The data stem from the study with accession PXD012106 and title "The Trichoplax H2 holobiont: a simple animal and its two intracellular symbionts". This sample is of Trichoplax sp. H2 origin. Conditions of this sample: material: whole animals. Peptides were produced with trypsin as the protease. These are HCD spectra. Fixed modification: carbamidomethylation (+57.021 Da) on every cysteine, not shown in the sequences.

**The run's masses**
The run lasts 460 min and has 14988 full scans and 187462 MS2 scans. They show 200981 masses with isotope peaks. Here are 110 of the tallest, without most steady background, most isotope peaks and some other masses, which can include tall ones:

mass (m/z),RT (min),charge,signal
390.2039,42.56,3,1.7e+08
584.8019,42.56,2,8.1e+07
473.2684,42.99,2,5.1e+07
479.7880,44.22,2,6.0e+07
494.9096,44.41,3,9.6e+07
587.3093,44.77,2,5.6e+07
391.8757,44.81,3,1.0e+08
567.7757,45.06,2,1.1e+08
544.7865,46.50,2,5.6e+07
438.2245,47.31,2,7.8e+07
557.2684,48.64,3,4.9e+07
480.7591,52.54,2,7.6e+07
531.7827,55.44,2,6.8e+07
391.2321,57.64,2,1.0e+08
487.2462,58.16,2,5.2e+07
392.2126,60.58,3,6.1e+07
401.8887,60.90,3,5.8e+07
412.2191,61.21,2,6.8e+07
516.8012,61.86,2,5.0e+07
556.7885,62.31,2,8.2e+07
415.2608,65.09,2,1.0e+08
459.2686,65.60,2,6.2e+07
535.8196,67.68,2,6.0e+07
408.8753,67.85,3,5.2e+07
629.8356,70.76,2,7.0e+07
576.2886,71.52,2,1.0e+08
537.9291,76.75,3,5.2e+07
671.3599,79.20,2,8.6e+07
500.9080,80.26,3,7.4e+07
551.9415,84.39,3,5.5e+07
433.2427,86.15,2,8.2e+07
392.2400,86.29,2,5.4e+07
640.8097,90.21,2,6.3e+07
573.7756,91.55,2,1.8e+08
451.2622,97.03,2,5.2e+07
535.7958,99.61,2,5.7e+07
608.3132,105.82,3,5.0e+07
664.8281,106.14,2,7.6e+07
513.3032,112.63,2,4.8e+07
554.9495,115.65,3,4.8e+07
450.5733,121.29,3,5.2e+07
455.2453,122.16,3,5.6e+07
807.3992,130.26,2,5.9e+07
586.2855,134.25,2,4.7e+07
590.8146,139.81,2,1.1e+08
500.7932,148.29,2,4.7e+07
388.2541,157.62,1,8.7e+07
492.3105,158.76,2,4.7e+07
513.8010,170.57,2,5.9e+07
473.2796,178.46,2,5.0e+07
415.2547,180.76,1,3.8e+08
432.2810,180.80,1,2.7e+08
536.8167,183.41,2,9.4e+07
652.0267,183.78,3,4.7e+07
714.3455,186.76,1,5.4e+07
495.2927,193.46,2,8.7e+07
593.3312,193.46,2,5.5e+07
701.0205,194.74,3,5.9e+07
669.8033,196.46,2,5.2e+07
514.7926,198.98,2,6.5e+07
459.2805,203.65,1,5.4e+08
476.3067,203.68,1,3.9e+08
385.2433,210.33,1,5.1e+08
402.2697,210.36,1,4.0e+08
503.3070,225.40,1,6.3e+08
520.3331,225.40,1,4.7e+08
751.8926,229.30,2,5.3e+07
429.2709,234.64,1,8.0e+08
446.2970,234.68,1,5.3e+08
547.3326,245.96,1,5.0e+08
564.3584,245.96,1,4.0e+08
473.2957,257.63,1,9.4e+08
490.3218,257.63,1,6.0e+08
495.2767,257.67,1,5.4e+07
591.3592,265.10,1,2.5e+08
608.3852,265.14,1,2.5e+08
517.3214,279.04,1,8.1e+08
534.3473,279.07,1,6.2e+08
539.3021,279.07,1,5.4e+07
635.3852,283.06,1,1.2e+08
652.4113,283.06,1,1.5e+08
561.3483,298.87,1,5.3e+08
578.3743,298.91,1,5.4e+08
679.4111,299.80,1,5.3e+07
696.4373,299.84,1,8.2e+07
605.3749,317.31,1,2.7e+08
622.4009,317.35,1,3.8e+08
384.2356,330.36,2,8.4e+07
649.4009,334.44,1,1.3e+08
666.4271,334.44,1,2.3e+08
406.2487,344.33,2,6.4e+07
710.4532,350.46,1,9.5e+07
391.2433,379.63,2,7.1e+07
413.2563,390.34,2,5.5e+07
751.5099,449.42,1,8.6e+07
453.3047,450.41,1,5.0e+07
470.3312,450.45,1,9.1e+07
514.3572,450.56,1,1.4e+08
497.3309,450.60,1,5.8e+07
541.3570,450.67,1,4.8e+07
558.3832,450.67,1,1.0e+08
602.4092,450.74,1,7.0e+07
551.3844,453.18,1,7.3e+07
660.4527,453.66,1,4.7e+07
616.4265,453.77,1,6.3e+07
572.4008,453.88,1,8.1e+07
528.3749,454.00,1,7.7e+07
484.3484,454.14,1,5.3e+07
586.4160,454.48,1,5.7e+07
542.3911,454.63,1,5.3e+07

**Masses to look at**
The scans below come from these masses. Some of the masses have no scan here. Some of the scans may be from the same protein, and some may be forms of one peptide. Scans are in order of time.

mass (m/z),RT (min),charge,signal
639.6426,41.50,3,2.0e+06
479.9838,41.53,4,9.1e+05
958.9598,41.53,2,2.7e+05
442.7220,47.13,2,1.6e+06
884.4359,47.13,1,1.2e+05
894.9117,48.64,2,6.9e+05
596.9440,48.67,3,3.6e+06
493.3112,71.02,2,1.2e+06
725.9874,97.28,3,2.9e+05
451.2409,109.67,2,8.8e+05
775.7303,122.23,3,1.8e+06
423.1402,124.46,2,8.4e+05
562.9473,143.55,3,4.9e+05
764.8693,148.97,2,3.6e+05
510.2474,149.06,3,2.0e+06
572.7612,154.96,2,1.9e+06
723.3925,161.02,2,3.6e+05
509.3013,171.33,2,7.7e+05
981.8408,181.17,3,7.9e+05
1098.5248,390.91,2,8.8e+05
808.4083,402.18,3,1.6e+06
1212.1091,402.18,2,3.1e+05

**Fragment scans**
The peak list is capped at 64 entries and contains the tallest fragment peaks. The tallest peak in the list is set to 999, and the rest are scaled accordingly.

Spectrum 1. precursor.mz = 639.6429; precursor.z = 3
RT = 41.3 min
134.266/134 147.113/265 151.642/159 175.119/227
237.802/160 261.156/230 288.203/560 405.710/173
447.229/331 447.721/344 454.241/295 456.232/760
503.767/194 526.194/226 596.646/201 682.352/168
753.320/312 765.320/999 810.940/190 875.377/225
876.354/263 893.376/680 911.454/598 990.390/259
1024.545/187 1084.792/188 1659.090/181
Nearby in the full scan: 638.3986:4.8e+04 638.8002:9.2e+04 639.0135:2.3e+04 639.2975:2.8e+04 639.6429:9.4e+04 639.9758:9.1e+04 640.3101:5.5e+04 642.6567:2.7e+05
Best hit: KTSHVEQTIQCQESNK, confident
Protein: Lipocalin/cytosolic fatty-acid binding domain-containing protein (TRIADDRAFT_59085, B3S4H3, Trichoplax adhaerens)
Peak labels: 147.11 (y1); 261.16 (y2); 405.71 (b7(2+)); 447.23 (b8-H2O(2+)); 447.72 (b8-NH3(2+)); 454.24 (b4); 456.23 (b8(2+)); 503.77 (b9-H2O(2+)); 682.35 (b6); 765.32 (y6); 875.38 (y7-H2O); 876.35 (y7-NH3); 893.38 (y7); 911.45 (b8); 1024.55 (b9)

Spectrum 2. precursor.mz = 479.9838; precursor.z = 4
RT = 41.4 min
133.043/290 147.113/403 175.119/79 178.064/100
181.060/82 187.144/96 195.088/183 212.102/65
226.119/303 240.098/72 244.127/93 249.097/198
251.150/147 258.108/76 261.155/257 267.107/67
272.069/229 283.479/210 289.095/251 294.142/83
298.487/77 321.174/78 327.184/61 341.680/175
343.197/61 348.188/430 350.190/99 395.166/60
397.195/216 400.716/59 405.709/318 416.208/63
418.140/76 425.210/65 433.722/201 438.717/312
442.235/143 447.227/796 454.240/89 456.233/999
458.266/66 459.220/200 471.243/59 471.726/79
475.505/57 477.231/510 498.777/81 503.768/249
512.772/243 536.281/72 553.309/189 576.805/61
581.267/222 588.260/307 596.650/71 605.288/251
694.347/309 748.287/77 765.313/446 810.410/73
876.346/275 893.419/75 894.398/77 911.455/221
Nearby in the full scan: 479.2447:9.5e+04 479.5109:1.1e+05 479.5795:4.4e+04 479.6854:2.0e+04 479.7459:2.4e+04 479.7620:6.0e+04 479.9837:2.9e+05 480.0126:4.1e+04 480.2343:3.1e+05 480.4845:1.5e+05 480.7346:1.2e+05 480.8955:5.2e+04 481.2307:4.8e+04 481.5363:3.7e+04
Same neutral mass as scan 1, at another charge and at about the same time. Recurring here: that scan's b4, b7(2+), b8, b8(2+), y1, y2 and y6.
Best hit: KTSHVEQTIQCQESNK, confident
Protein: Lipocalin/cytosolic fatty-acid binding domain-containing protein (TRIADDRAFT_59085, B3S4H3, Trichoplax adhaerens)
Peak labels: 133.04 (Imm-C(cam)); 147.11 (y1); 240.10 (int. EQ-H2O); 244.13 (y2-NH3); 258.11 (int. EQ); 261.16 (y2); 289.10 (int. QC); 294.14 (y5-H2O(2+)); 341.68 (b6(2+)); 343.20 (int. QTI); 348.19 (y3); 397.20 (b7-NH3(2+)); 405.71 (b7(2+)); 418.14 (int. CQE); 447.23 (b8-H2O(2+)); 454.24 (b4); 456.23 (b8(2+)); 459.22 (y4-H2O); 477.23 (y4); 503.77 (b9-H2O(2+)); 512.77 (b9(2+)); 536.28 (b5-NH3); 553.31 (b5); 576.81 (b10(2+)); 588.26 (y5-NH3); 605.29 (y5); 748.29 (y6-NH3); 765.31 (y6); 810.41 (b7); 876.35 (y7-NH3); 911.46 (b8)

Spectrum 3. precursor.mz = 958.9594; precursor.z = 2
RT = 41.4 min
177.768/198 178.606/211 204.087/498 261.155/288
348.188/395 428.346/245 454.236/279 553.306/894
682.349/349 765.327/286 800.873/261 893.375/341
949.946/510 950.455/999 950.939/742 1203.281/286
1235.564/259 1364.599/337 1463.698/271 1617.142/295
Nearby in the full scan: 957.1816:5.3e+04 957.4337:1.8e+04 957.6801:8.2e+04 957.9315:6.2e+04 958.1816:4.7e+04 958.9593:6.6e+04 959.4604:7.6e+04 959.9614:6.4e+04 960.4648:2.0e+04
The same neutral mass as scan 2, at another charge and at about the same time. Recurring here: scan 2's b4, b5, y2, y3 and y6.
Best hit: KTSHVEQTIQCQESNK, confident
Protein: Lipocalin/cytosolic fatty-acid binding domain-containing protein (TRIADDRAFT_59085, B3S4H3, Trichoplax adhaerens)
Peak labels: 261.16 (y2); 348.19 (y3); 454.24 (b4); 553.31 (b5); 682.35 (b6); 765.33 (y6); 800.87 (y13(2+)); 893.38 (y7); 949.95 (p-H2O(2+)); 950.46 (p-NH3(2+)); 1235.56 (y10); 1364.60 (y11); 1463.70 (y12)

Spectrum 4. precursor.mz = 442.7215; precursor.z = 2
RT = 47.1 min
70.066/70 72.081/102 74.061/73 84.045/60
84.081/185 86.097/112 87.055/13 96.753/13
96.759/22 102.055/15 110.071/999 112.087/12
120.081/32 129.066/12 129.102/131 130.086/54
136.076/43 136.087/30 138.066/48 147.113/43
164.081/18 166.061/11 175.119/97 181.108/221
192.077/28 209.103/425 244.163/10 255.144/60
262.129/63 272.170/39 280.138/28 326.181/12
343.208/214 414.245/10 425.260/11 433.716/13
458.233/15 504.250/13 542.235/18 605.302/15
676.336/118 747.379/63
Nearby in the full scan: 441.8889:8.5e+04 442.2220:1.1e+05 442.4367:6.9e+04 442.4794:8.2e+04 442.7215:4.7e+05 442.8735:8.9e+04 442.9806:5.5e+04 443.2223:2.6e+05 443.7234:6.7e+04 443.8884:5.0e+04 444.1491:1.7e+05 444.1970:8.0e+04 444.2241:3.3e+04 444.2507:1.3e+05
Best hit: HAAFDAPR, confident
Protein: WH1 domain-containing protein (TRIADDRAFT_57130, B3S0P9, Trichoplax adhaerens)
Peak labels: 70.07 (Imm-P); 110.07 (Imm-H); 112.09 (Imm-R-NH3); 120.08 (Imm-F); 175.12 (y1); 181.11 (a2); 209.10 (b2); 255.14 (y2-NH3); 262.13 (b3-H2O); 272.17 (y2); 280.14 (b3); 326.18 (y3-NH3); 343.21 (y3); 433.72 (p-H2O(2+)); 458.23 (y4); 542.24 (b5); 605.30 (y5); 676.34 (y6); 747.38 (y7)

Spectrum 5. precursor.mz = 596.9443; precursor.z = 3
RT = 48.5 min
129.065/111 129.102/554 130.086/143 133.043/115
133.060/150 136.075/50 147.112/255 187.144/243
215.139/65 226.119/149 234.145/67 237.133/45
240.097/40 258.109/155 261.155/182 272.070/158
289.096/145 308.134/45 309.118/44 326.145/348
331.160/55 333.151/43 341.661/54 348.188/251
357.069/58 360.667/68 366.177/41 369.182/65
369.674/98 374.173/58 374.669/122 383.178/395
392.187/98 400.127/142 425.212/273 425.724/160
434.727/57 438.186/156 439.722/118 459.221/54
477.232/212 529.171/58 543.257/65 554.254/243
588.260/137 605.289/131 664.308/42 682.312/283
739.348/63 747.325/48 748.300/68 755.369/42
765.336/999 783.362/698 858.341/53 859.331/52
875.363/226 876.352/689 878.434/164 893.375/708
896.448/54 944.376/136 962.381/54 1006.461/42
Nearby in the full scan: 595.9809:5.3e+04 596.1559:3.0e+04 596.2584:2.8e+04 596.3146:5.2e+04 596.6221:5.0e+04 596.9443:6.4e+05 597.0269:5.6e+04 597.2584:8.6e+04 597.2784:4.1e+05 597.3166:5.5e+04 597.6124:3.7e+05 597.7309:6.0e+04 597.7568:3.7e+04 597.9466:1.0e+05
Relative to scan 3, this peptide measures about 128.09 Da lighter. Shared peaks include scan 3's y2, y3 and y7. Moved by the same mass: that scan's b4 to 326.15 (b3 here), b5 to 425.21 (b4 here), b6 to 554.25 (b5 here).
Best hit: TSHVEQTIQCQESNK, confident
Protein: Lipocalin/cytosolic fatty-acid binding domain-containing protein (TRIADDRAFT_59085, B3S4H3, Trichoplax adhaerens)
Peak labels: 129.10 (y1-H2O); 130.09 (y1-NH3); 133.04 (Imm-C(cam)); 147.11 (y1); 187.14 (int. TI-CO); 215.14 (int. TI); 237.13 (int. HV); 240.10 (int. EQ-H2O); 258.11 (int. EQ); 261.16 (y2); 289.10 (int. QC); 308.13 (b3-H2O); 326.15 (b3); 331.16 (y3-NH3); 333.15 (b6-NH3(2+)); 341.66 (b6(2+)); 348.19 (y3); 366.18 (int. HVE); 383.18 (b7-H2O(2+)); 392.19 (b7(2+)); 425.21 (b4); 438.19 (y7-H2O(2+)); 439.72 (b8-H2O(2+)); 459.22 (y4-H2O); 477.23 (y4); 554.25 (b5); 588.26 (y5-NH3); 605.29 (y5); 664.31 (b6-H2O); 682.31 (b6); 748.30 (y6-NH3); 755.37 (a7); 783.36 (b7); 875.36 (y7-H2O); 876.35 (y7-NH3); 878.43 (b8-H2O); 893.38 (y7); 896.45 (b8); 1006.46 (y8)

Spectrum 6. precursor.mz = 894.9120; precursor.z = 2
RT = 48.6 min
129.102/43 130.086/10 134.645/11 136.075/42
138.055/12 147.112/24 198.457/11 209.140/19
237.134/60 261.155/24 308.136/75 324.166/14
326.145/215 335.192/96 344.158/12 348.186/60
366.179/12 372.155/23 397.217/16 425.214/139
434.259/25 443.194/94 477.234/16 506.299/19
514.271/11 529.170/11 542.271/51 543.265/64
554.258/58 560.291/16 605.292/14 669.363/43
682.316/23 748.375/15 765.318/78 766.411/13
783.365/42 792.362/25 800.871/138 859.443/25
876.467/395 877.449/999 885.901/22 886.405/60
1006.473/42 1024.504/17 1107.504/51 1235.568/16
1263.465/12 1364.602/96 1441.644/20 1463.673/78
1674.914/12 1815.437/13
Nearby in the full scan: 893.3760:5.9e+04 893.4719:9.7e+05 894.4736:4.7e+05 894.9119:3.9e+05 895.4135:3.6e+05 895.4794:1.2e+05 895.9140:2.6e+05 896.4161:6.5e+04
The same neutral mass as scan 5, in a different charge state and at about the same time. Recurring here: scan 5's b6, b7, y1, y2, y3, y4, y5 and y8.
Best hit: TSHVEQTIQCQESNK, confident
Protein: Lipocalin/cytosolic fatty-acid binding domain-containing protein (TRIADDRAFT_59085, B3S4H3, Trichoplax adhaerens)
Peak labels: 129.10 (y1-H2O); 130.09 (y1-NH3); 147.11 (y1); 261.16 (y2); 308.14 (b3-H2O); 324.17 (int. SHV); 326.15 (b3); 348.19 (y3); 366.18 (int. HVE); 397.22 (a4); 425.21 (b4); 477.23 (y4); 554.26 (b5); 605.29 (y5); 682.32 (b6); 765.32 (y6); 783.37 (b7); 792.36 (y13-NH3(2+)); 800.87 (y13(2+)); 885.90 (p-H2O(2+)); 886.41 (p-NH3(2+)); 1006.47 (y8); 1024.50 (b9); 1107.50 (y9); 1235.57 (y10); 1364.60 (y11); 1441.64 (b12); 1463.67 (y12)

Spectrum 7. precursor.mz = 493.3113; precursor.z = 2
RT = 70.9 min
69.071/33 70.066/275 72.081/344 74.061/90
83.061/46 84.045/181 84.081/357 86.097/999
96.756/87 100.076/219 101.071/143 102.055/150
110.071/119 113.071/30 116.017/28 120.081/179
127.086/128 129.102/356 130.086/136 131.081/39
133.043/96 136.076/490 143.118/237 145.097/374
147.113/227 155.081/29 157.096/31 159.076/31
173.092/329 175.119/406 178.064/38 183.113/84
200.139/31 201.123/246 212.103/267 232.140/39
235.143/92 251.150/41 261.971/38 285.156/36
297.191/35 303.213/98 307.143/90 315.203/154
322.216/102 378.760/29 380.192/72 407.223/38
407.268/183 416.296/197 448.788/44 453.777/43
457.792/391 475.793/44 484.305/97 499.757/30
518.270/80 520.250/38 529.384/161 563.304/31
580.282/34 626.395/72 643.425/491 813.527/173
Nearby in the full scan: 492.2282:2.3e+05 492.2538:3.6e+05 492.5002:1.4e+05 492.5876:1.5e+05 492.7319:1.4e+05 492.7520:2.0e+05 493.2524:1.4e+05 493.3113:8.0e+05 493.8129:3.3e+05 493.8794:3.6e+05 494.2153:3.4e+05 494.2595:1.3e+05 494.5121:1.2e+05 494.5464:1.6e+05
Best hit: ATGINIIKR, confident
Protein: Lipocalin/cytosolic fatty-acid binding domain-containing protein (TRIADDRAFT_59085, B3S4H3, Trichoplax adhaerens)
Peak labels: 74.06 (Imm-T); 84.08 (Imm-K-NH3); 86.10 (Imm-L/I); 131.08 (int. TG-CO); 145.10 (a2); 155.08 (b2-H2O); 159.08 (int. TG); 173.09 (b2); 175.12 (y1); 212.10 (b3-H2O); 285.16 (int. GIN); 303.21 (y2); 322.22 (y5(2+)); 378.76 (y6(2+)); 407.27 (y7(2+)); 416.30 (y3); 448.79 (y8-H2O(2+)); 457.79 (y8(2+)); 484.31 (p-H2O(2+)); 529.38 (y4); 626.40 (y5-NH3); 643.43 (y5); 813.53 (y7)

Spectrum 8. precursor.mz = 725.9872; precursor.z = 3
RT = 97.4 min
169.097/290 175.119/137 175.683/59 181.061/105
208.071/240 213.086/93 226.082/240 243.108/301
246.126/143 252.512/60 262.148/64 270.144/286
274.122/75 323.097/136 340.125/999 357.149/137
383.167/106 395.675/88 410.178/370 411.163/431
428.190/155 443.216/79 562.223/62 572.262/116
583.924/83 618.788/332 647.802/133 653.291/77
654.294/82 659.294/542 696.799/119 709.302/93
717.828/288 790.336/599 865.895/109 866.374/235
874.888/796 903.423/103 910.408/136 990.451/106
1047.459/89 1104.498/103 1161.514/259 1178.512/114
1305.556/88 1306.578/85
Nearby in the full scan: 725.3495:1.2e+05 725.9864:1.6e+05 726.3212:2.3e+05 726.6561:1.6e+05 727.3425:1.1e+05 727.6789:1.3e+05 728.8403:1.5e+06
Best hit: QNNAPATSSGSGGGSIMSEMHR, confident
Protein: WH1 domain-containing protein (TRIADDRAFT_57130, B3S0P9, Trichoplax adhaerens)
Peak labels: 169.10 (int. AP); 175.12 (y1); 226.08 (b2-NH3); 243.11 (b2); 270.14 (int. PAT); 340.13 (b3-NH3); 357.15 (b3); 395.68 (y6(2+)); 410.18 (b4-H2O); 411.16 (b4-NH3); 428.19 (b4); 443.22 (y3); 572.26 (y4); 653.29 (y13(2+)); 659.29 (y5); 696.80 (y14(2+)); 790.34 (y6); 865.90 (y18-H2O(2+)); 866.37 (y18-NH3(2+)); 874.89 (y18(2+)); 903.42 (y7); 910.41 (y19(2+)); 990.45 (y8); 1047.46 (y9); 1104.50 (y10); 1161.51 (y11); 1305.56 (y13)

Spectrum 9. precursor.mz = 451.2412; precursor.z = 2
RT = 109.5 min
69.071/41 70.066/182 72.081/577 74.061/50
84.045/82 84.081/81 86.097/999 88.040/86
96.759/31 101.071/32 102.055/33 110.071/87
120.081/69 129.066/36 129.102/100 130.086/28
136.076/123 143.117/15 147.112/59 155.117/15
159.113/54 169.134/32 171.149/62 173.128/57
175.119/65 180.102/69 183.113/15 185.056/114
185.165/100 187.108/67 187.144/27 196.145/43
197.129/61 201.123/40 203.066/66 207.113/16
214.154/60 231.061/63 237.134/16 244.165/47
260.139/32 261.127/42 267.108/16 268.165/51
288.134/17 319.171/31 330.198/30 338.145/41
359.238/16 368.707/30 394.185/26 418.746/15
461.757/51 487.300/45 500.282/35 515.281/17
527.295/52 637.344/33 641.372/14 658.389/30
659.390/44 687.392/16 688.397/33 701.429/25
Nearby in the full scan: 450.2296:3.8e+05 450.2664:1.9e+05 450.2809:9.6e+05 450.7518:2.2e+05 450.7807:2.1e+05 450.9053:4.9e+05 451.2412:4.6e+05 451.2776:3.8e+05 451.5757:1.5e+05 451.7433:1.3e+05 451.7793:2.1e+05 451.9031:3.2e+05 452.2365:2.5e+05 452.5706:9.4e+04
Best hit: TWVPVDGK, fairly confident
Protein: WH1 domain-containing protein (TRIADDRAFT_57130, B3S0P9, Trichoplax adhaerens)
Peak labels: 70.07 (Imm-P); 72.08 (Imm-V); 74.06 (a1); 84.08 (Imm-K-NH3); 88.04 (Imm-D); 129.10 (y1-H2O); 130.09 (y1-NH3); 147.11 (y1); 187.11 (y2-NH3); 260.14 (a2); 288.13 (b2); 515.28 (y5)

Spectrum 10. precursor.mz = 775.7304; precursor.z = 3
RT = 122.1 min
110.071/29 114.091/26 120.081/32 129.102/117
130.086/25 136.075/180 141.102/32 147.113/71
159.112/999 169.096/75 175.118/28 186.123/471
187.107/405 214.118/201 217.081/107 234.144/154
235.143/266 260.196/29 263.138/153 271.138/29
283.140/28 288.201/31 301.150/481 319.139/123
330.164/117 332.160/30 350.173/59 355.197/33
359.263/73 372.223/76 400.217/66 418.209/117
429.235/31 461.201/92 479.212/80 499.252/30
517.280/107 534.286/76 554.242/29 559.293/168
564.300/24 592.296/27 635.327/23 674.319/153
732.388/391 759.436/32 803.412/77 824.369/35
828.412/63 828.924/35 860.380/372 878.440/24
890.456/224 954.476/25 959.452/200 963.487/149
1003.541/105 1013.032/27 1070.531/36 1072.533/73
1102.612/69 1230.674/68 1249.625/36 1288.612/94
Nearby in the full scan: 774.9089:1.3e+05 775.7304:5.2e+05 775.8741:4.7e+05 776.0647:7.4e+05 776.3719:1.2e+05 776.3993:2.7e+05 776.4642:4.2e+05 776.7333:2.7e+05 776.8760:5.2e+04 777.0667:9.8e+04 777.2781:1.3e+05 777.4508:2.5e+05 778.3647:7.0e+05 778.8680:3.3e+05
Best hit: SVNVGNVSNSHQVISAPTSNVSK, confident
Protein: WH1 domain-containing protein (TRIADDRAFT_57130, B3S0P9, Trichoplax adhaerens)
Peak labels: 110.07 (Imm-H); 129.10 (y1-H2O); 130.09 (y1-NH3); 147.11 (y1); 159.11 (a2); 169.10 (b2-H2O); 186.12 (int. VN-CO); 187.11 (b2); 214.12 (int. VN); 234.14 (y2); 271.14 (int. NVG); 283.14 (b3-H2O); 301.15 (b3); 372.22 (a4); 400.22 (b4); 499.25 (int. PTSNV); 534.29 (y5); 732.39 (y7); 828.41 (y16(2+)); 890.46 (y9); 954.48 (y19-H2O(2+)); 963.49 (y19(2+)); 1003.54 (y10); 1102.61 (y11); 1230.67 (y12)

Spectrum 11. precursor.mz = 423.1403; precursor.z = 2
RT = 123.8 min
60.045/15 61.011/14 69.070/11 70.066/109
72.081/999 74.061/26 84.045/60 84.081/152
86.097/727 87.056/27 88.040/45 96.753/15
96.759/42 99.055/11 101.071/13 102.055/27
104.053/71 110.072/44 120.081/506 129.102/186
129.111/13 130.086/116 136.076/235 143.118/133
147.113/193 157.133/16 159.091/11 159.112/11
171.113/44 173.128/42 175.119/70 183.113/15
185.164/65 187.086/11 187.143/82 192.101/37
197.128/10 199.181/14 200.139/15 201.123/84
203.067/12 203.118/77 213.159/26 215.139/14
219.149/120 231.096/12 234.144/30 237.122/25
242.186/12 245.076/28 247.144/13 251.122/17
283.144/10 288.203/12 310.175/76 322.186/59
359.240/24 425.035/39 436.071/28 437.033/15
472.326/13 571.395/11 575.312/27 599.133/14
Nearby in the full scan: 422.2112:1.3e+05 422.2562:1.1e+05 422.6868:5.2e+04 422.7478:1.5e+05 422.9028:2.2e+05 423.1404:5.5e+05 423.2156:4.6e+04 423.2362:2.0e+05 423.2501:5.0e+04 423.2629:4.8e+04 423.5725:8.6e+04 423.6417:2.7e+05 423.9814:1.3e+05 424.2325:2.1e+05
Best hit: unassigned

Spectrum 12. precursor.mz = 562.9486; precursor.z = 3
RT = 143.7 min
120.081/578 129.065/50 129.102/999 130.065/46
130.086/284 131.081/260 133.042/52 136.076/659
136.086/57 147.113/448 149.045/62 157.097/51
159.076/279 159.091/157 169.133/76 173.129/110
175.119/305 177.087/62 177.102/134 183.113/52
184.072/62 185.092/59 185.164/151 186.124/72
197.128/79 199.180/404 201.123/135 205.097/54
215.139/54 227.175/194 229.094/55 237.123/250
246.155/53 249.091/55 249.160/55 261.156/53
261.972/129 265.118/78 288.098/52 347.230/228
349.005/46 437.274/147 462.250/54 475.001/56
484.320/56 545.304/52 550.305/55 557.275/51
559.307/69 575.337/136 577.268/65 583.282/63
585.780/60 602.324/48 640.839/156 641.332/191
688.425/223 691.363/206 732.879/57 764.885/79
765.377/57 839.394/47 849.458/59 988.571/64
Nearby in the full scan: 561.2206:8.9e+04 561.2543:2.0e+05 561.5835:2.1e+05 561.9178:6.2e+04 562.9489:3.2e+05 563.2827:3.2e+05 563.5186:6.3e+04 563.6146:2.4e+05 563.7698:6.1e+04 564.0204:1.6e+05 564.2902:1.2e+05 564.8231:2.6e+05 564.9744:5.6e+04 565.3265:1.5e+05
Best hit: GTM[Oxidation]TYEDGKLLDSIK, confident
Protein: Lipocalin/cytosolic fatty-acid binding domain-containing protein (TRIADDRAFT_59085, B3S4H3, Trichoplax adhaerens)
Peak labels: 129.10 (y1-H2O); 130.09 (y1-NH3); 131.08 (a2); 136.08 (Imm-Y); 147.11 (y1); 159.08 (b2); 288.10 (b3-H2O); 347.23 (y3); 437.27 (y8(2+)); 462.25 (y4); 550.31 (y10-H2O(2+)); 557.28 (p-NH3(3+)); 559.31 (y10(2+)); 575.34 (y5); 640.84 (y11(2+)); 688.43 (y6); 691.36 (y12(2+)); 732.88 (y13-CH4SO(2+)); 764.89 (y13(2+)); 988.57 (y9)

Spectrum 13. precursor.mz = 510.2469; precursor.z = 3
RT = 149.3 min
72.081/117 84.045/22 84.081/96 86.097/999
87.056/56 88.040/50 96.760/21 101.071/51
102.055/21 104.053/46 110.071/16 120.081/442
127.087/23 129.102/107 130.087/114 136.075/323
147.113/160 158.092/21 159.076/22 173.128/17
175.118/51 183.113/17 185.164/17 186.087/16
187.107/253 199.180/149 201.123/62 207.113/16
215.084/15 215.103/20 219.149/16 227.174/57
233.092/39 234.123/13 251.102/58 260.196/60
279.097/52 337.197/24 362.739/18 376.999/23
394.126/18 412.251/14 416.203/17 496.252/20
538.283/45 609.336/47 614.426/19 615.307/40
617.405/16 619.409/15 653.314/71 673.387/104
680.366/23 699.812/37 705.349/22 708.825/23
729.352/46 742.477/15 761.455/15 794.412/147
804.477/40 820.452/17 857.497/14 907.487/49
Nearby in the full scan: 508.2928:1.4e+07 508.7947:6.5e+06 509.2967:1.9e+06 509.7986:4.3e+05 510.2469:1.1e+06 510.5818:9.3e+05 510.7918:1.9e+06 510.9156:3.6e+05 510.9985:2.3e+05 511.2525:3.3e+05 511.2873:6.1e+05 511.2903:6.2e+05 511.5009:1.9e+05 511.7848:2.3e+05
Best hit: LDRTENFDDYLK, confident
Protein: Lipocalin/cytosolic fatty-acid binding domain-containing protein (TRIADDRAFT_59085, B3S4H3, Trichoplax adhaerens)
Peak labels: 84.05 (Imm-E-H2O); 84.08 (Imm-K-NH3); 86.10 (Imm-L/I); 87.06 (Imm-N); 88.04 (Imm-D); 102.06 (Imm-E); 120.08 (Imm-F); 129.10 (y1-H2O); 130.09 (y1-NH3); 136.08 (Imm-Y); 147.11 (y1); 201.12 (a2); 251.10 (int. DY-CO); 260.20 (y2); 279.10 (int. DY); 394.13 (int. DDY); 538.28 (y4); 615.31 (b5); 653.31 (y5); 699.81 (y11-NH3(2+)); 729.35 (b6)

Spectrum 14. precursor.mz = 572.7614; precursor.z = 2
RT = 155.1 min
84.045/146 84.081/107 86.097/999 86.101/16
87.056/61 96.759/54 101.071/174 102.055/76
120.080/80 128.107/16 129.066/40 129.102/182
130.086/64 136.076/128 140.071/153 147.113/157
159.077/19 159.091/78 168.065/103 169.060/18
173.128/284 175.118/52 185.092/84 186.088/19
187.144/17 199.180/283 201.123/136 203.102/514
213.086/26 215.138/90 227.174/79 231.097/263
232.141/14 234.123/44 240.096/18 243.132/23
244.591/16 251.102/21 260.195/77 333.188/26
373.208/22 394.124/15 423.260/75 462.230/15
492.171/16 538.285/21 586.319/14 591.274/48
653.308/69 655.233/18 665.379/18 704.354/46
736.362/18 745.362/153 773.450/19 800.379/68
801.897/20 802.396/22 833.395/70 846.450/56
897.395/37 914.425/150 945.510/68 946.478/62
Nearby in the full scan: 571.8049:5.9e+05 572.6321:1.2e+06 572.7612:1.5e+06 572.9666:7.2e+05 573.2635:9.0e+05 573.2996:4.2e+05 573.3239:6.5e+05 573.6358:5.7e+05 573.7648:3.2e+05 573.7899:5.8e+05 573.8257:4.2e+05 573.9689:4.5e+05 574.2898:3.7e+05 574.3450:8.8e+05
Against scan 13, the neutral mass is about 384.21 Da lighter. Recurring here: that scan's y1, y2, y4 and y5. Moved by the same mass: that scan's b5 to 231.10 (b2 here).
Best hit: TENFDDYLK, confident
Protein: Lipocalin/cytosolic fatty-acid binding domain-containing protein (TRIADDRAFT_59085, B3S4H3, Trichoplax adhaerens)
Peak labels: 84.05 (Imm-E-H2O); 84.08 (Imm-K-NH3); 86.10 (Imm-L/I); 87.06 (Imm-N); 102.06 (Imm-E); 120.08 (Imm-F); 129.10 (y1-H2O); 130.09 (y1-NH3); 136.08 (Imm-Y); 147.11 (y1); 203.10 (a2); 213.09 (b2-H2O); 231.10 (b2); 260.20 (y2); 394.12 (int. DDY); 423.26 (y3); 492.17 (int. NFDD); 538.29 (y4); 653.31 (y5); 800.38 (y6); 897.40 (y7-NH3); 914.43 (y7)
Apparently also in the isolation window: ILGQDDKIELEETGR [z=3] - 175.12 (y1); 227.17 (b2); 232.14 (y2); 333.19 (y3); 462.23 (y4); 591.27 (y5); 704.35 (y6); 833.40 (y7); 946.48 (y8)

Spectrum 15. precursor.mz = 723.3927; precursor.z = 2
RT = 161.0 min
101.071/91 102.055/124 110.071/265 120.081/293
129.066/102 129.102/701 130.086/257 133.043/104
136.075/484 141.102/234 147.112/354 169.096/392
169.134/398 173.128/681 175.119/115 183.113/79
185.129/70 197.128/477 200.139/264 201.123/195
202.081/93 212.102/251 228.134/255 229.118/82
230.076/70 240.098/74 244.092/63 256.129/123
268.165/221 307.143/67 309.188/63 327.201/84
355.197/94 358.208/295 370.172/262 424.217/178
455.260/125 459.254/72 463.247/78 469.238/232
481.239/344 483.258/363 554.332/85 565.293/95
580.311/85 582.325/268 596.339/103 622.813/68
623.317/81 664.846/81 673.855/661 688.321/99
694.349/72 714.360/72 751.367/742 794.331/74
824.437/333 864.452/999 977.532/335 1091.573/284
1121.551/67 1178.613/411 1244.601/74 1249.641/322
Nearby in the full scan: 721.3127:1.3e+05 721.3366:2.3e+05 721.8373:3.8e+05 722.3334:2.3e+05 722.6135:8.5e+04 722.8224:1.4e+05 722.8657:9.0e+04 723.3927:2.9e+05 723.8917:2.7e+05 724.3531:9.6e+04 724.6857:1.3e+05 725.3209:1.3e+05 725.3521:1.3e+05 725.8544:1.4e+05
Best hit: VPASNIIGNVGGGYK, confident
Protein: Short-chain specific acyl-CoA dehydrogenase, mitochondrial (TRIADDRAFT_20131, B3RK78, Trichoplax adhaerens)
Peak labels: 129.10 (y1-H2O); 130.09 (y1-NH3); 136.08 (Imm-Y); 141.10 (int. PA-CO); 147.11 (y1); 169.10 (int. PA); 169.13 (a2); 197.13 (b2); 200.14 (int. NI-CO); 202.08 (int. SN); 228.13 (int. NI); 256.13 (int. PAS); 268.17 (b3); 327.20 (a4); 355.20 (b4); 370.17 (int. PASN); 424.22 (y4); 469.24 (b5); 481.24 (y5); 483.26 (int. PASNI); 554.33 (a6); 565.29 (b6-NH3); 580.31 (y6); 582.33 (b6); 596.34 (int. PASNII); 664.85 (y14-H2O(2+)); 673.86 (y14(2+)); 694.35 (y7); 751.37 (y8); 864.45 (y9); 977.53 (y10); 1091.57 (y11); 1178.61 (y12); 1249.64 (y13)

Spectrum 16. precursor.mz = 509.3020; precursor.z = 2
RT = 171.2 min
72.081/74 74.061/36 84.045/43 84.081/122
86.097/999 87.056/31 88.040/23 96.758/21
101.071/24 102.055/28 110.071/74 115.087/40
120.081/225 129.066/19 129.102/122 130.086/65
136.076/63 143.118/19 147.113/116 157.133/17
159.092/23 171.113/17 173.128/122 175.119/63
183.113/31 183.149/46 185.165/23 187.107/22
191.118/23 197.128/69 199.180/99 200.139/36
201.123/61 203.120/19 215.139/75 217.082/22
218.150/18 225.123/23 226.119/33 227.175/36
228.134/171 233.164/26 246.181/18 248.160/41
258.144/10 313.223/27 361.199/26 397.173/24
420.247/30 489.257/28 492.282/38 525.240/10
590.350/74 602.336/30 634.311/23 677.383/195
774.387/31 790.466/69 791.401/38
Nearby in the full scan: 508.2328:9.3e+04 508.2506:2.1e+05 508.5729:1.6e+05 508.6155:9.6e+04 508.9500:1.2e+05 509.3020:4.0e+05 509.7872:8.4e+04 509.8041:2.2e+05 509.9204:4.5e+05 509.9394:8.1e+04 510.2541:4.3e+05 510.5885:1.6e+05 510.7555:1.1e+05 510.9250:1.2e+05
Best hit: GGLLSGLSSVK, confident
Protein: WH1 domain-containing protein (TRIADDRAFT_57130, B3S0P9, Trichoplax adhaerens)
Peak labels: 72.08 (Imm-V); 84.08 (Imm-K-NH3); 86.10 (Imm-L/I); 87.06 (a2); 129.10 (y1-H2O); 130.09 (y1-NH3); 143.12 (int. GL-CO); 147.11 (y1); 171.11 (int. GL); 173.13 (int. LS-CO); 183.11 (int. LS-H2O); 187.11 (int. SV); 199.18 (int. LL-CO); 200.14 (a3); 201.12 (int. LS); 227.18 (int. LL); 228.13 (b3); 246.18 (y2); 258.14 (int. LSG); 420.25 (y4); 590.35 (y6); 677.38 (y7); 790.47 (y8)

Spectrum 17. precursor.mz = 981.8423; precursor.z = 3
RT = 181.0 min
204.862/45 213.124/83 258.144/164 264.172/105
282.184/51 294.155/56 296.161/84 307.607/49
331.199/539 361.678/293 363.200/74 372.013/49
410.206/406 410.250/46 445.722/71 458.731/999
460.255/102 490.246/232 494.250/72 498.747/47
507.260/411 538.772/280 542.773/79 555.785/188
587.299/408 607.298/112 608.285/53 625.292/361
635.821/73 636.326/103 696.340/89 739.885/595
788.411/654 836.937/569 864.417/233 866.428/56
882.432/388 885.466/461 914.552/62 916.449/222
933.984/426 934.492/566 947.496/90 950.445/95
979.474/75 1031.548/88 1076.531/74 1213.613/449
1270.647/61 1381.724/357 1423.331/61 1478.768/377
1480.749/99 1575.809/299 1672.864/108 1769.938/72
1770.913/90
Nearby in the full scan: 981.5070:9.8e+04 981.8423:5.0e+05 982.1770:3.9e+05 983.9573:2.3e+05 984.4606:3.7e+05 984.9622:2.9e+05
Best hit: SVAPPTGGSQPPPPPPPPAPTANSNANLPSK as its M+1 isotope, fairly confident
Protein: WH1 domain-containing protein (TRIADDRAFT_57130, B3S0P9, Trichoplax adhaerens)
Peak labels: 258.14 (b3); 296.16 (int. PPT); 331.20 (y3); 363.20 (y7-H2O(2+)); 410.21 (int. SQPP); 460.26 (int. PPPPA); 739.89 (y15(2+)); 788.41 (y16(2+)); 836.94 (y17(2+)); 864.42 (b10-H2O); 882.43 (b10); 885.47 (y18(2+)); 933.98 (y19(2+)); 934.49 (y19(2+) 13C); 979.47 (b11); 1076.53 (b12); 1213.61 (y12); 1270.65 (b14); 1381.72 (y14); 1478.77 (y15); 1575.81 (y16); 1672.86 (y17); 1769.94 (y18)

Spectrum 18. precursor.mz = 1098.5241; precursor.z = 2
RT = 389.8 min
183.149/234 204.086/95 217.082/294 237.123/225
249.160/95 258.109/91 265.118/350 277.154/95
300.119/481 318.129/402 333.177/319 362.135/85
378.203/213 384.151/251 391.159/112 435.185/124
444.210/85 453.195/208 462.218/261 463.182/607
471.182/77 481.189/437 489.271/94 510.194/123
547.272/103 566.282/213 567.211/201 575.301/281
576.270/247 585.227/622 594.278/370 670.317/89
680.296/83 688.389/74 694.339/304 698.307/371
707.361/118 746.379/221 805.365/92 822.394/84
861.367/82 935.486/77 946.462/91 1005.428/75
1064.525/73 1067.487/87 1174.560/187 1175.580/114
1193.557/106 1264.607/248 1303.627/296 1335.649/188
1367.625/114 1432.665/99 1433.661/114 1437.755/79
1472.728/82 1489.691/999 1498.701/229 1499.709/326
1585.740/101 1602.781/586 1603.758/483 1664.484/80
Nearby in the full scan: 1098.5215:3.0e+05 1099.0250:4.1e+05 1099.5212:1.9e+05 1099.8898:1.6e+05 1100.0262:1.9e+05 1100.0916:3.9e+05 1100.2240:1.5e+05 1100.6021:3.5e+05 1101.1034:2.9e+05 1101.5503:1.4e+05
Best hit: TDTYILGEEIDEELLEGEK, confident
Protein: Lipocalin/cytosolic fatty-acid binding domain-containing protein (TRIADDRAFT_59085, B3S4H3, Trichoplax adhaerens)
Peak labels: 217.08 (b2); 237.12 (int. TY-CO); 249.16 (int. YI-CO); 265.12 (int. TY); 277.15 (int. YI); 300.12 (b3-H2O); 318.13 (b3); 333.18 (y3); 378.20 (int. TYI); 444.21 (y4-H2O); 453.20 (a4); 462.22 (y4); 463.18 (b4-H2O); 481.19 (b4); 566.28 (a5); 575.30 (y5); 576.27 (b5-H2O); 594.28 (b5); 688.39 (y6); 707.36 (b6); 746.38 (b7-H2O); 946.46 (y8); 1303.63 (y11); 1432.67 (y12); 1433.66 (y12 13C); 1489.69 (y13); 1585.74 (y14-NH3); 1602.78 (y14)

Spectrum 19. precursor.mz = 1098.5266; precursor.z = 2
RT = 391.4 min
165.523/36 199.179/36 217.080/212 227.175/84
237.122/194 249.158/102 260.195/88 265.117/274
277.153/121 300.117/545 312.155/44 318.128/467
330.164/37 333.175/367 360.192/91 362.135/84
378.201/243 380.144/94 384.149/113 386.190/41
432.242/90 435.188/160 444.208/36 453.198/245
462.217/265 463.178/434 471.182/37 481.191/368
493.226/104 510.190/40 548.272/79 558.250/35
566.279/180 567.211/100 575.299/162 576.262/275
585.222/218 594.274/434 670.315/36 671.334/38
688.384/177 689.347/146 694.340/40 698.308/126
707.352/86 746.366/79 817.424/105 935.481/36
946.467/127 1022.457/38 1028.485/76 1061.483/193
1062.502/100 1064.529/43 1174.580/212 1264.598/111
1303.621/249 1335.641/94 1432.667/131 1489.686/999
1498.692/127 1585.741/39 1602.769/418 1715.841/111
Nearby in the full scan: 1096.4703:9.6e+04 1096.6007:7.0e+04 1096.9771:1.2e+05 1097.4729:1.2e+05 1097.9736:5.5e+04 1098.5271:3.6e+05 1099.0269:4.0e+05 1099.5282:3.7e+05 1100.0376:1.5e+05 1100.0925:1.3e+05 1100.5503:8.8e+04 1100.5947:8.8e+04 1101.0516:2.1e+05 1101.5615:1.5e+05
The same precursor as scan 18, but 2 min later. Recurring here: that scan's y4, y5, y6, y8, y11, y12, y13 and y14.
Best hit: TDTYILGEEIDEELLEGEK, confident
Protein: Lipocalin/cytosolic fatty-acid binding domain-containing protein (TRIADDRAFT_59085, B3S4H3, Trichoplax adhaerens)
Peak labels: 199.18 (int. IL-CO); 217.08 (b2); 227.18 (int. IL); 237.12 (int. TY-CO); 249.16 (int. YI-CO); 265.12 (int. TY); 277.15 (int. YI); 300.12 (b3-H2O); 318.13 (b3); 333.18 (y3); 360.19 (int. TYI-H2O); 362.14 (int. DTY-H2O); 378.20 (int. TYI); 380.14 (int. DTY); 444.21 (y4-H2O); 453.20 (a4); 462.22 (y4); 463.18 (b4-H2O); 481.19 (b4); 493.23 (int. DTYI); 566.28 (a5); 575.30 (y5); 576.26 (b5-H2O); 594.27 (b5); 688.38 (y6); 689.35 (b6-H2O); 707.35 (b6); 746.37 (b7-H2O); 817.42 (y7); 946.47 (y8); 1022.46 (b9); 1061.48 (y9); 1174.58 (y10); 1303.62 (y11); 1432.67 (y12); 1489.69 (y13); 1585.74 (y14-NH3); 1602.77 (y14); 1715.84 (y15)

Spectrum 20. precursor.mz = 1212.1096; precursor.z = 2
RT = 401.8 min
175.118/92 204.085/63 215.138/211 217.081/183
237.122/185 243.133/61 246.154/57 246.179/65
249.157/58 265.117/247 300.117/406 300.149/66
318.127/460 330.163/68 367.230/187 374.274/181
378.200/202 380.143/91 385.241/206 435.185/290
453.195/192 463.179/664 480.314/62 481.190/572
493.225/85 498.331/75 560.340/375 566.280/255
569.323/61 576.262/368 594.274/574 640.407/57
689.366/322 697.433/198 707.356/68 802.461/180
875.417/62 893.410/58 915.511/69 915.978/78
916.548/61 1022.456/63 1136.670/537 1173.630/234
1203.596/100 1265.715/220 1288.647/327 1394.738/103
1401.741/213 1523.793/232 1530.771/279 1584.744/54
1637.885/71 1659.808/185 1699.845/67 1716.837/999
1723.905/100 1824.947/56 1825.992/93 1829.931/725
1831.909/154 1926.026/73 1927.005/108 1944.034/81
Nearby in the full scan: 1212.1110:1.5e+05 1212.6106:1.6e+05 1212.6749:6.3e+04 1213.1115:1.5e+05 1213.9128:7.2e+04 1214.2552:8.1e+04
Relative to scan 19, the neutral mass is about 227.17 Da heavier. Recurring here: that scan's b2, b3, b4, b5, b6 and b9. Shifted by that mass: scan 19's y3 to 560.34 (y5 here), y5 to 802.46 (y7 here), y8 to 1173.63 (y10 here), y9 to 1288.65 (y11 here), y10 to 1401.74 (y12 here).
Best hit: TDTYILGEEIDEELLEGEKVK, confident
Protein: Lipocalin/cytosolic fatty-acid binding domain-containing protein (TRIADDRAFT_59085, B3S4H3, Trichoplax adhaerens)
Peak labels: 215.14 (int. EI-CO); 217.08 (b2); 237.12 (int. TY-CO); 243.13 (int. EI); 246.18 (y2); 265.12 (int. TY); 300.12 (b3-H2O); 318.13 (b3); 374.27 (y3); 378.20 (int. TYI); 380.14 (int. DTY); 453.20 (a4); 463.18 (b4-H2O); 481.19 (b4); 493.23 (int. DTYI); 560.34 (y5); 566.28 (a5); 576.26 (b5-H2O); 594.27 (b5); 689.37 (y6); 707.36 (b6); 802.46 (y7); 875.42 (b8-H2O); 893.41 (b8); 1022.46 (b9); 1173.63 (y10); 1203.60 (p-NH3(2+)); 1288.65 (y11); 1401.74 (y12); 1530.77 (y13); 1659.81 (y14); 1699.85 (y15-NH3); 1716.84 (y15); 1829.93 (y16)

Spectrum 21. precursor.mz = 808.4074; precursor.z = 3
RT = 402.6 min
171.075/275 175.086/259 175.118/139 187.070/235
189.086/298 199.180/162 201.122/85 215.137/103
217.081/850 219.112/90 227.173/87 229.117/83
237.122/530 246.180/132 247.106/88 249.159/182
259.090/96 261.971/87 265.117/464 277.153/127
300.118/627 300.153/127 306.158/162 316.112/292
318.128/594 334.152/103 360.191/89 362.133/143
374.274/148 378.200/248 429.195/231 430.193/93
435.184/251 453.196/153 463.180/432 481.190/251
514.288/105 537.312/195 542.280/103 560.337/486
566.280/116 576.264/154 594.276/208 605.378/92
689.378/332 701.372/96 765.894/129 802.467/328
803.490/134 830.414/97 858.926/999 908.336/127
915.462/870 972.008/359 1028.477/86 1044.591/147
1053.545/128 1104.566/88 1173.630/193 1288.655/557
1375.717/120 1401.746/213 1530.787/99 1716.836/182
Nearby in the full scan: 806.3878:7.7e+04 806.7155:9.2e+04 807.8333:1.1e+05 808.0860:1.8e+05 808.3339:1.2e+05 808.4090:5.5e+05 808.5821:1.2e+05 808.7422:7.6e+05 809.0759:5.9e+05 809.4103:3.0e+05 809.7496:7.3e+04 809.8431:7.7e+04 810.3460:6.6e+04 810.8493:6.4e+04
Same neutral mass as scan 20, at another charge. The peaks in common include scan 20's y5, y6, y7, y10, y11, y12, y13 and y15.
Best hit: TDTYILGEEIDEELLEGEKVK, confident
Protein: Lipocalin/cytosolic fatty-acid binding domain-containing protein (TRIADDRAFT_59085, B3S4H3, Trichoplax adhaerens)
Peak labels: 187.07 (int. GE); 189.09 (a2); 199.18 (int. IL-CO); 201.12 (int. ID-CO); 217.08 (b2); 227.17 (int. IL); 229.12 (int. ID); 237.12 (int. TY-CO); 246.18 (y2); 247.11 (int. TY-H2O); 249.16 (int. YI-CO); 259.09 (int. EE); 265.12 (int. TY); 277.15 (int. YI); 300.12 (b3-H2O); 300.15 (int. LGE); 316.11 (int. GEE); 318.13 (b3); 360.19 (int. TYI-H2O); 374.27 (y3); 378.20 (int. TYI); 429.20 (int. LGEE); 453.20 (a4); 463.18 (b4-H2O); 481.19 (b4); 514.29 (y9-NH3(2+)); 560.34 (y5); 566.28 (a5); 576.26 (b5-H2O); 594.28 (b5); 689.38 (y6); 701.37 (y12(2+)); 765.89 (y13(2+)); 802.47 (y7); 830.41 (y14(2+)); 858.93 (y15(2+)); 915.46 (y16(2+)); 972.01 (y17(2+)); 1044.59 (y9); 1053.55 (y18(2+)); 1173.63 (y10); 1288.66 (y11); 1401.75 (y12); 1530.79 (y13); 1716.84 (y15)

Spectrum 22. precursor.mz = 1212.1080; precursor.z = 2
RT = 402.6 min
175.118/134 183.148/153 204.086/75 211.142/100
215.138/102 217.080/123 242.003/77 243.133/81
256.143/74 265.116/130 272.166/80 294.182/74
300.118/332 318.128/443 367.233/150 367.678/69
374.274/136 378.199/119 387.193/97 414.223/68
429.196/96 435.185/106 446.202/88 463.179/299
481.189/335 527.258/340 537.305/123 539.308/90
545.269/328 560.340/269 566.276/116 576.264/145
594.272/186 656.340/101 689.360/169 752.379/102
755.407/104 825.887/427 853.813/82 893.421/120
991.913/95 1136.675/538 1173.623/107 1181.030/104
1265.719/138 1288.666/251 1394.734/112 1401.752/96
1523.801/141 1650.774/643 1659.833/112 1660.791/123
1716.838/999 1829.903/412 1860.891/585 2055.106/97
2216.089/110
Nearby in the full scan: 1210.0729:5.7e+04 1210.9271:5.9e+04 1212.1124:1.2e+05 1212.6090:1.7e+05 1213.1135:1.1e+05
Same neutral mass as scan 21, at another charge and at about the same time. Shared peaks include scan 21's b4, b5, y3, y5, y10, y11, y12 and y15.
Best hit: TDTYILGEEIDEELLEGEKVK, confident
Protein: Lipocalin/cytosolic fatty-acid binding domain-containing protein (TRIADDRAFT_59085, B3S4H3, Trichoplax adhaerens)
Peak labels: 215.14 (int. EI-CO); 217.08 (b2); 243.13 (int. EI); 265.12 (int. TY); 300.12 (b3-H2O); 318.13 (b3); 374.27 (y3); 378.20 (int. TYI); 429.20 (int. LGEE); 463.18 (b4-H2O); 481.19 (b4); 560.34 (y5); 566.28 (a5); 576.26 (b5-H2O); 594.27 (b5); 689.36 (b6-H2O); 893.42 (b8); 1173.62 (y10); 1288.67 (y11); 1401.75 (y12); 1659.83 (y14); 1716.84 (y15); 1829.90 (y16)

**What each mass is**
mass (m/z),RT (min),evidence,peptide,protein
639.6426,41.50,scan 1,KTSHVEQTIQCQESNK,Lipocalin/cytosolic fatty-acid binding domain-containing protein (B3S4H3)
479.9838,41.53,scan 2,KTSHVEQTIQCQESNK,Lipocalin/cytosolic fatty-acid binding domain-containing protein (B3S4H3)
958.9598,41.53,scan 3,KTSHVEQTIQCQESNK,Lipocalin/cytosolic fatty-acid binding domain-containing protein (B3S4H3)
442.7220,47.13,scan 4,HAAFDAPR,WH1 domain-containing protein (B3S0P9)
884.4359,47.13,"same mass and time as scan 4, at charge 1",HAAFDAPR,WH1 domain-containing protein (B3S0P9)
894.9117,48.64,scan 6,TSHVEQTIQCQESNK,Lipocalin/cytosolic fatty-acid binding domain-containing protein (B3S4H3)
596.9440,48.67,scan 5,TSHVEQTIQCQESNK,Lipocalin/cytosolic fatty-acid binding domain-containing protein (B3S4H3)
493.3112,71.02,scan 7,ATGINIIKR,Lipocalin/cytosolic fatty-acid binding domain-containing protein (B3S4H3)
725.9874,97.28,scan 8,QNNAPATSSGSGGGSIMSEMHR,WH1 domain-containing protein (B3S0P9)
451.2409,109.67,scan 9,TWVPVDGK,WH1 domain-containing protein (B3S0P9)
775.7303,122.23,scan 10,SVNVGNVSNSHQVISAPTSNVSK,WH1 domain-containing protein (B3S0P9)
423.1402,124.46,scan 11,unlabelled,-
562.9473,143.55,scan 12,GTM[Oxidation]TYEDGKLLDSIK,Lipocalin/cytosolic fatty-acid binding domain-containing protein (B3S4H3)
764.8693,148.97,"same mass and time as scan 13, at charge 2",LDRTENFDDYLK,Lipocalin/cytosolic fatty-acid binding domain-containing protein (B3S4H3)
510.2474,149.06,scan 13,LDRTENFDDYLK,Lipocalin/cytosolic fatty-acid binding domain-containing protein (B3S4H3)
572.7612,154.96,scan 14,TENFDDYLK,Lipocalin/cytosolic fatty-acid binding domain-containing protein (B3S4H3)
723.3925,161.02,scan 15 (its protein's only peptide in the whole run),VPASNIIGNVGGGYK,"Short-chain specific acyl-CoA dehydrogenase, mitochondrial (B3RK78) (rests on one peptide)"
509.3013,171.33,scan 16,GGLLSGLSSVK,WH1 domain-containing protein (B3S0P9)
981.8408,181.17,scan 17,SVAPPTGGSQPPPPPPPPAPTANSNANLPSK as its M+1 isotope,WH1 domain-containing protein (B3S0P9)
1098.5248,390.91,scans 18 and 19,TDTYILGEEIDEELLEGEK,Lipocalin/cytosolic fatty-acid binding domain-containing protein (B3S4H3)
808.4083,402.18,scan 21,TDTYILGEEIDEELLEGEKVK,Lipocalin/cytosolic fatty-acid binding domain-containing protein (B3S4H3)
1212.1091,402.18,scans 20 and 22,TDTYILGEEIDEELLEGEKVK,Lipocalin/cytosolic fatty-acid binding domain-containing protein (B3S4H3)

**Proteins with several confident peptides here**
- Scans 1, 2, 3, 5, 6, 7, 12, 13, 14, 18, 19, 20, 21 and 22: 8 peptides of Lipocalin/cytosolic fatty-acid binding domain-containing protein (TRIADDRAFT_59085, B3S4H3, Trichoplax adhaerens). These scans cover residues 16-36, 41-56 and 69-104 of its 163 residues.
- Scans 4, 8, 9, 10, 16 and 17: 6 peptides of WH1 domain-containing protein (TRIADDRAFT_57130, B3S0P9, Trichoplax adhaerens). These scans cover residues 9-16, 164-194, 271-312 and 323-344 of its 416 residues.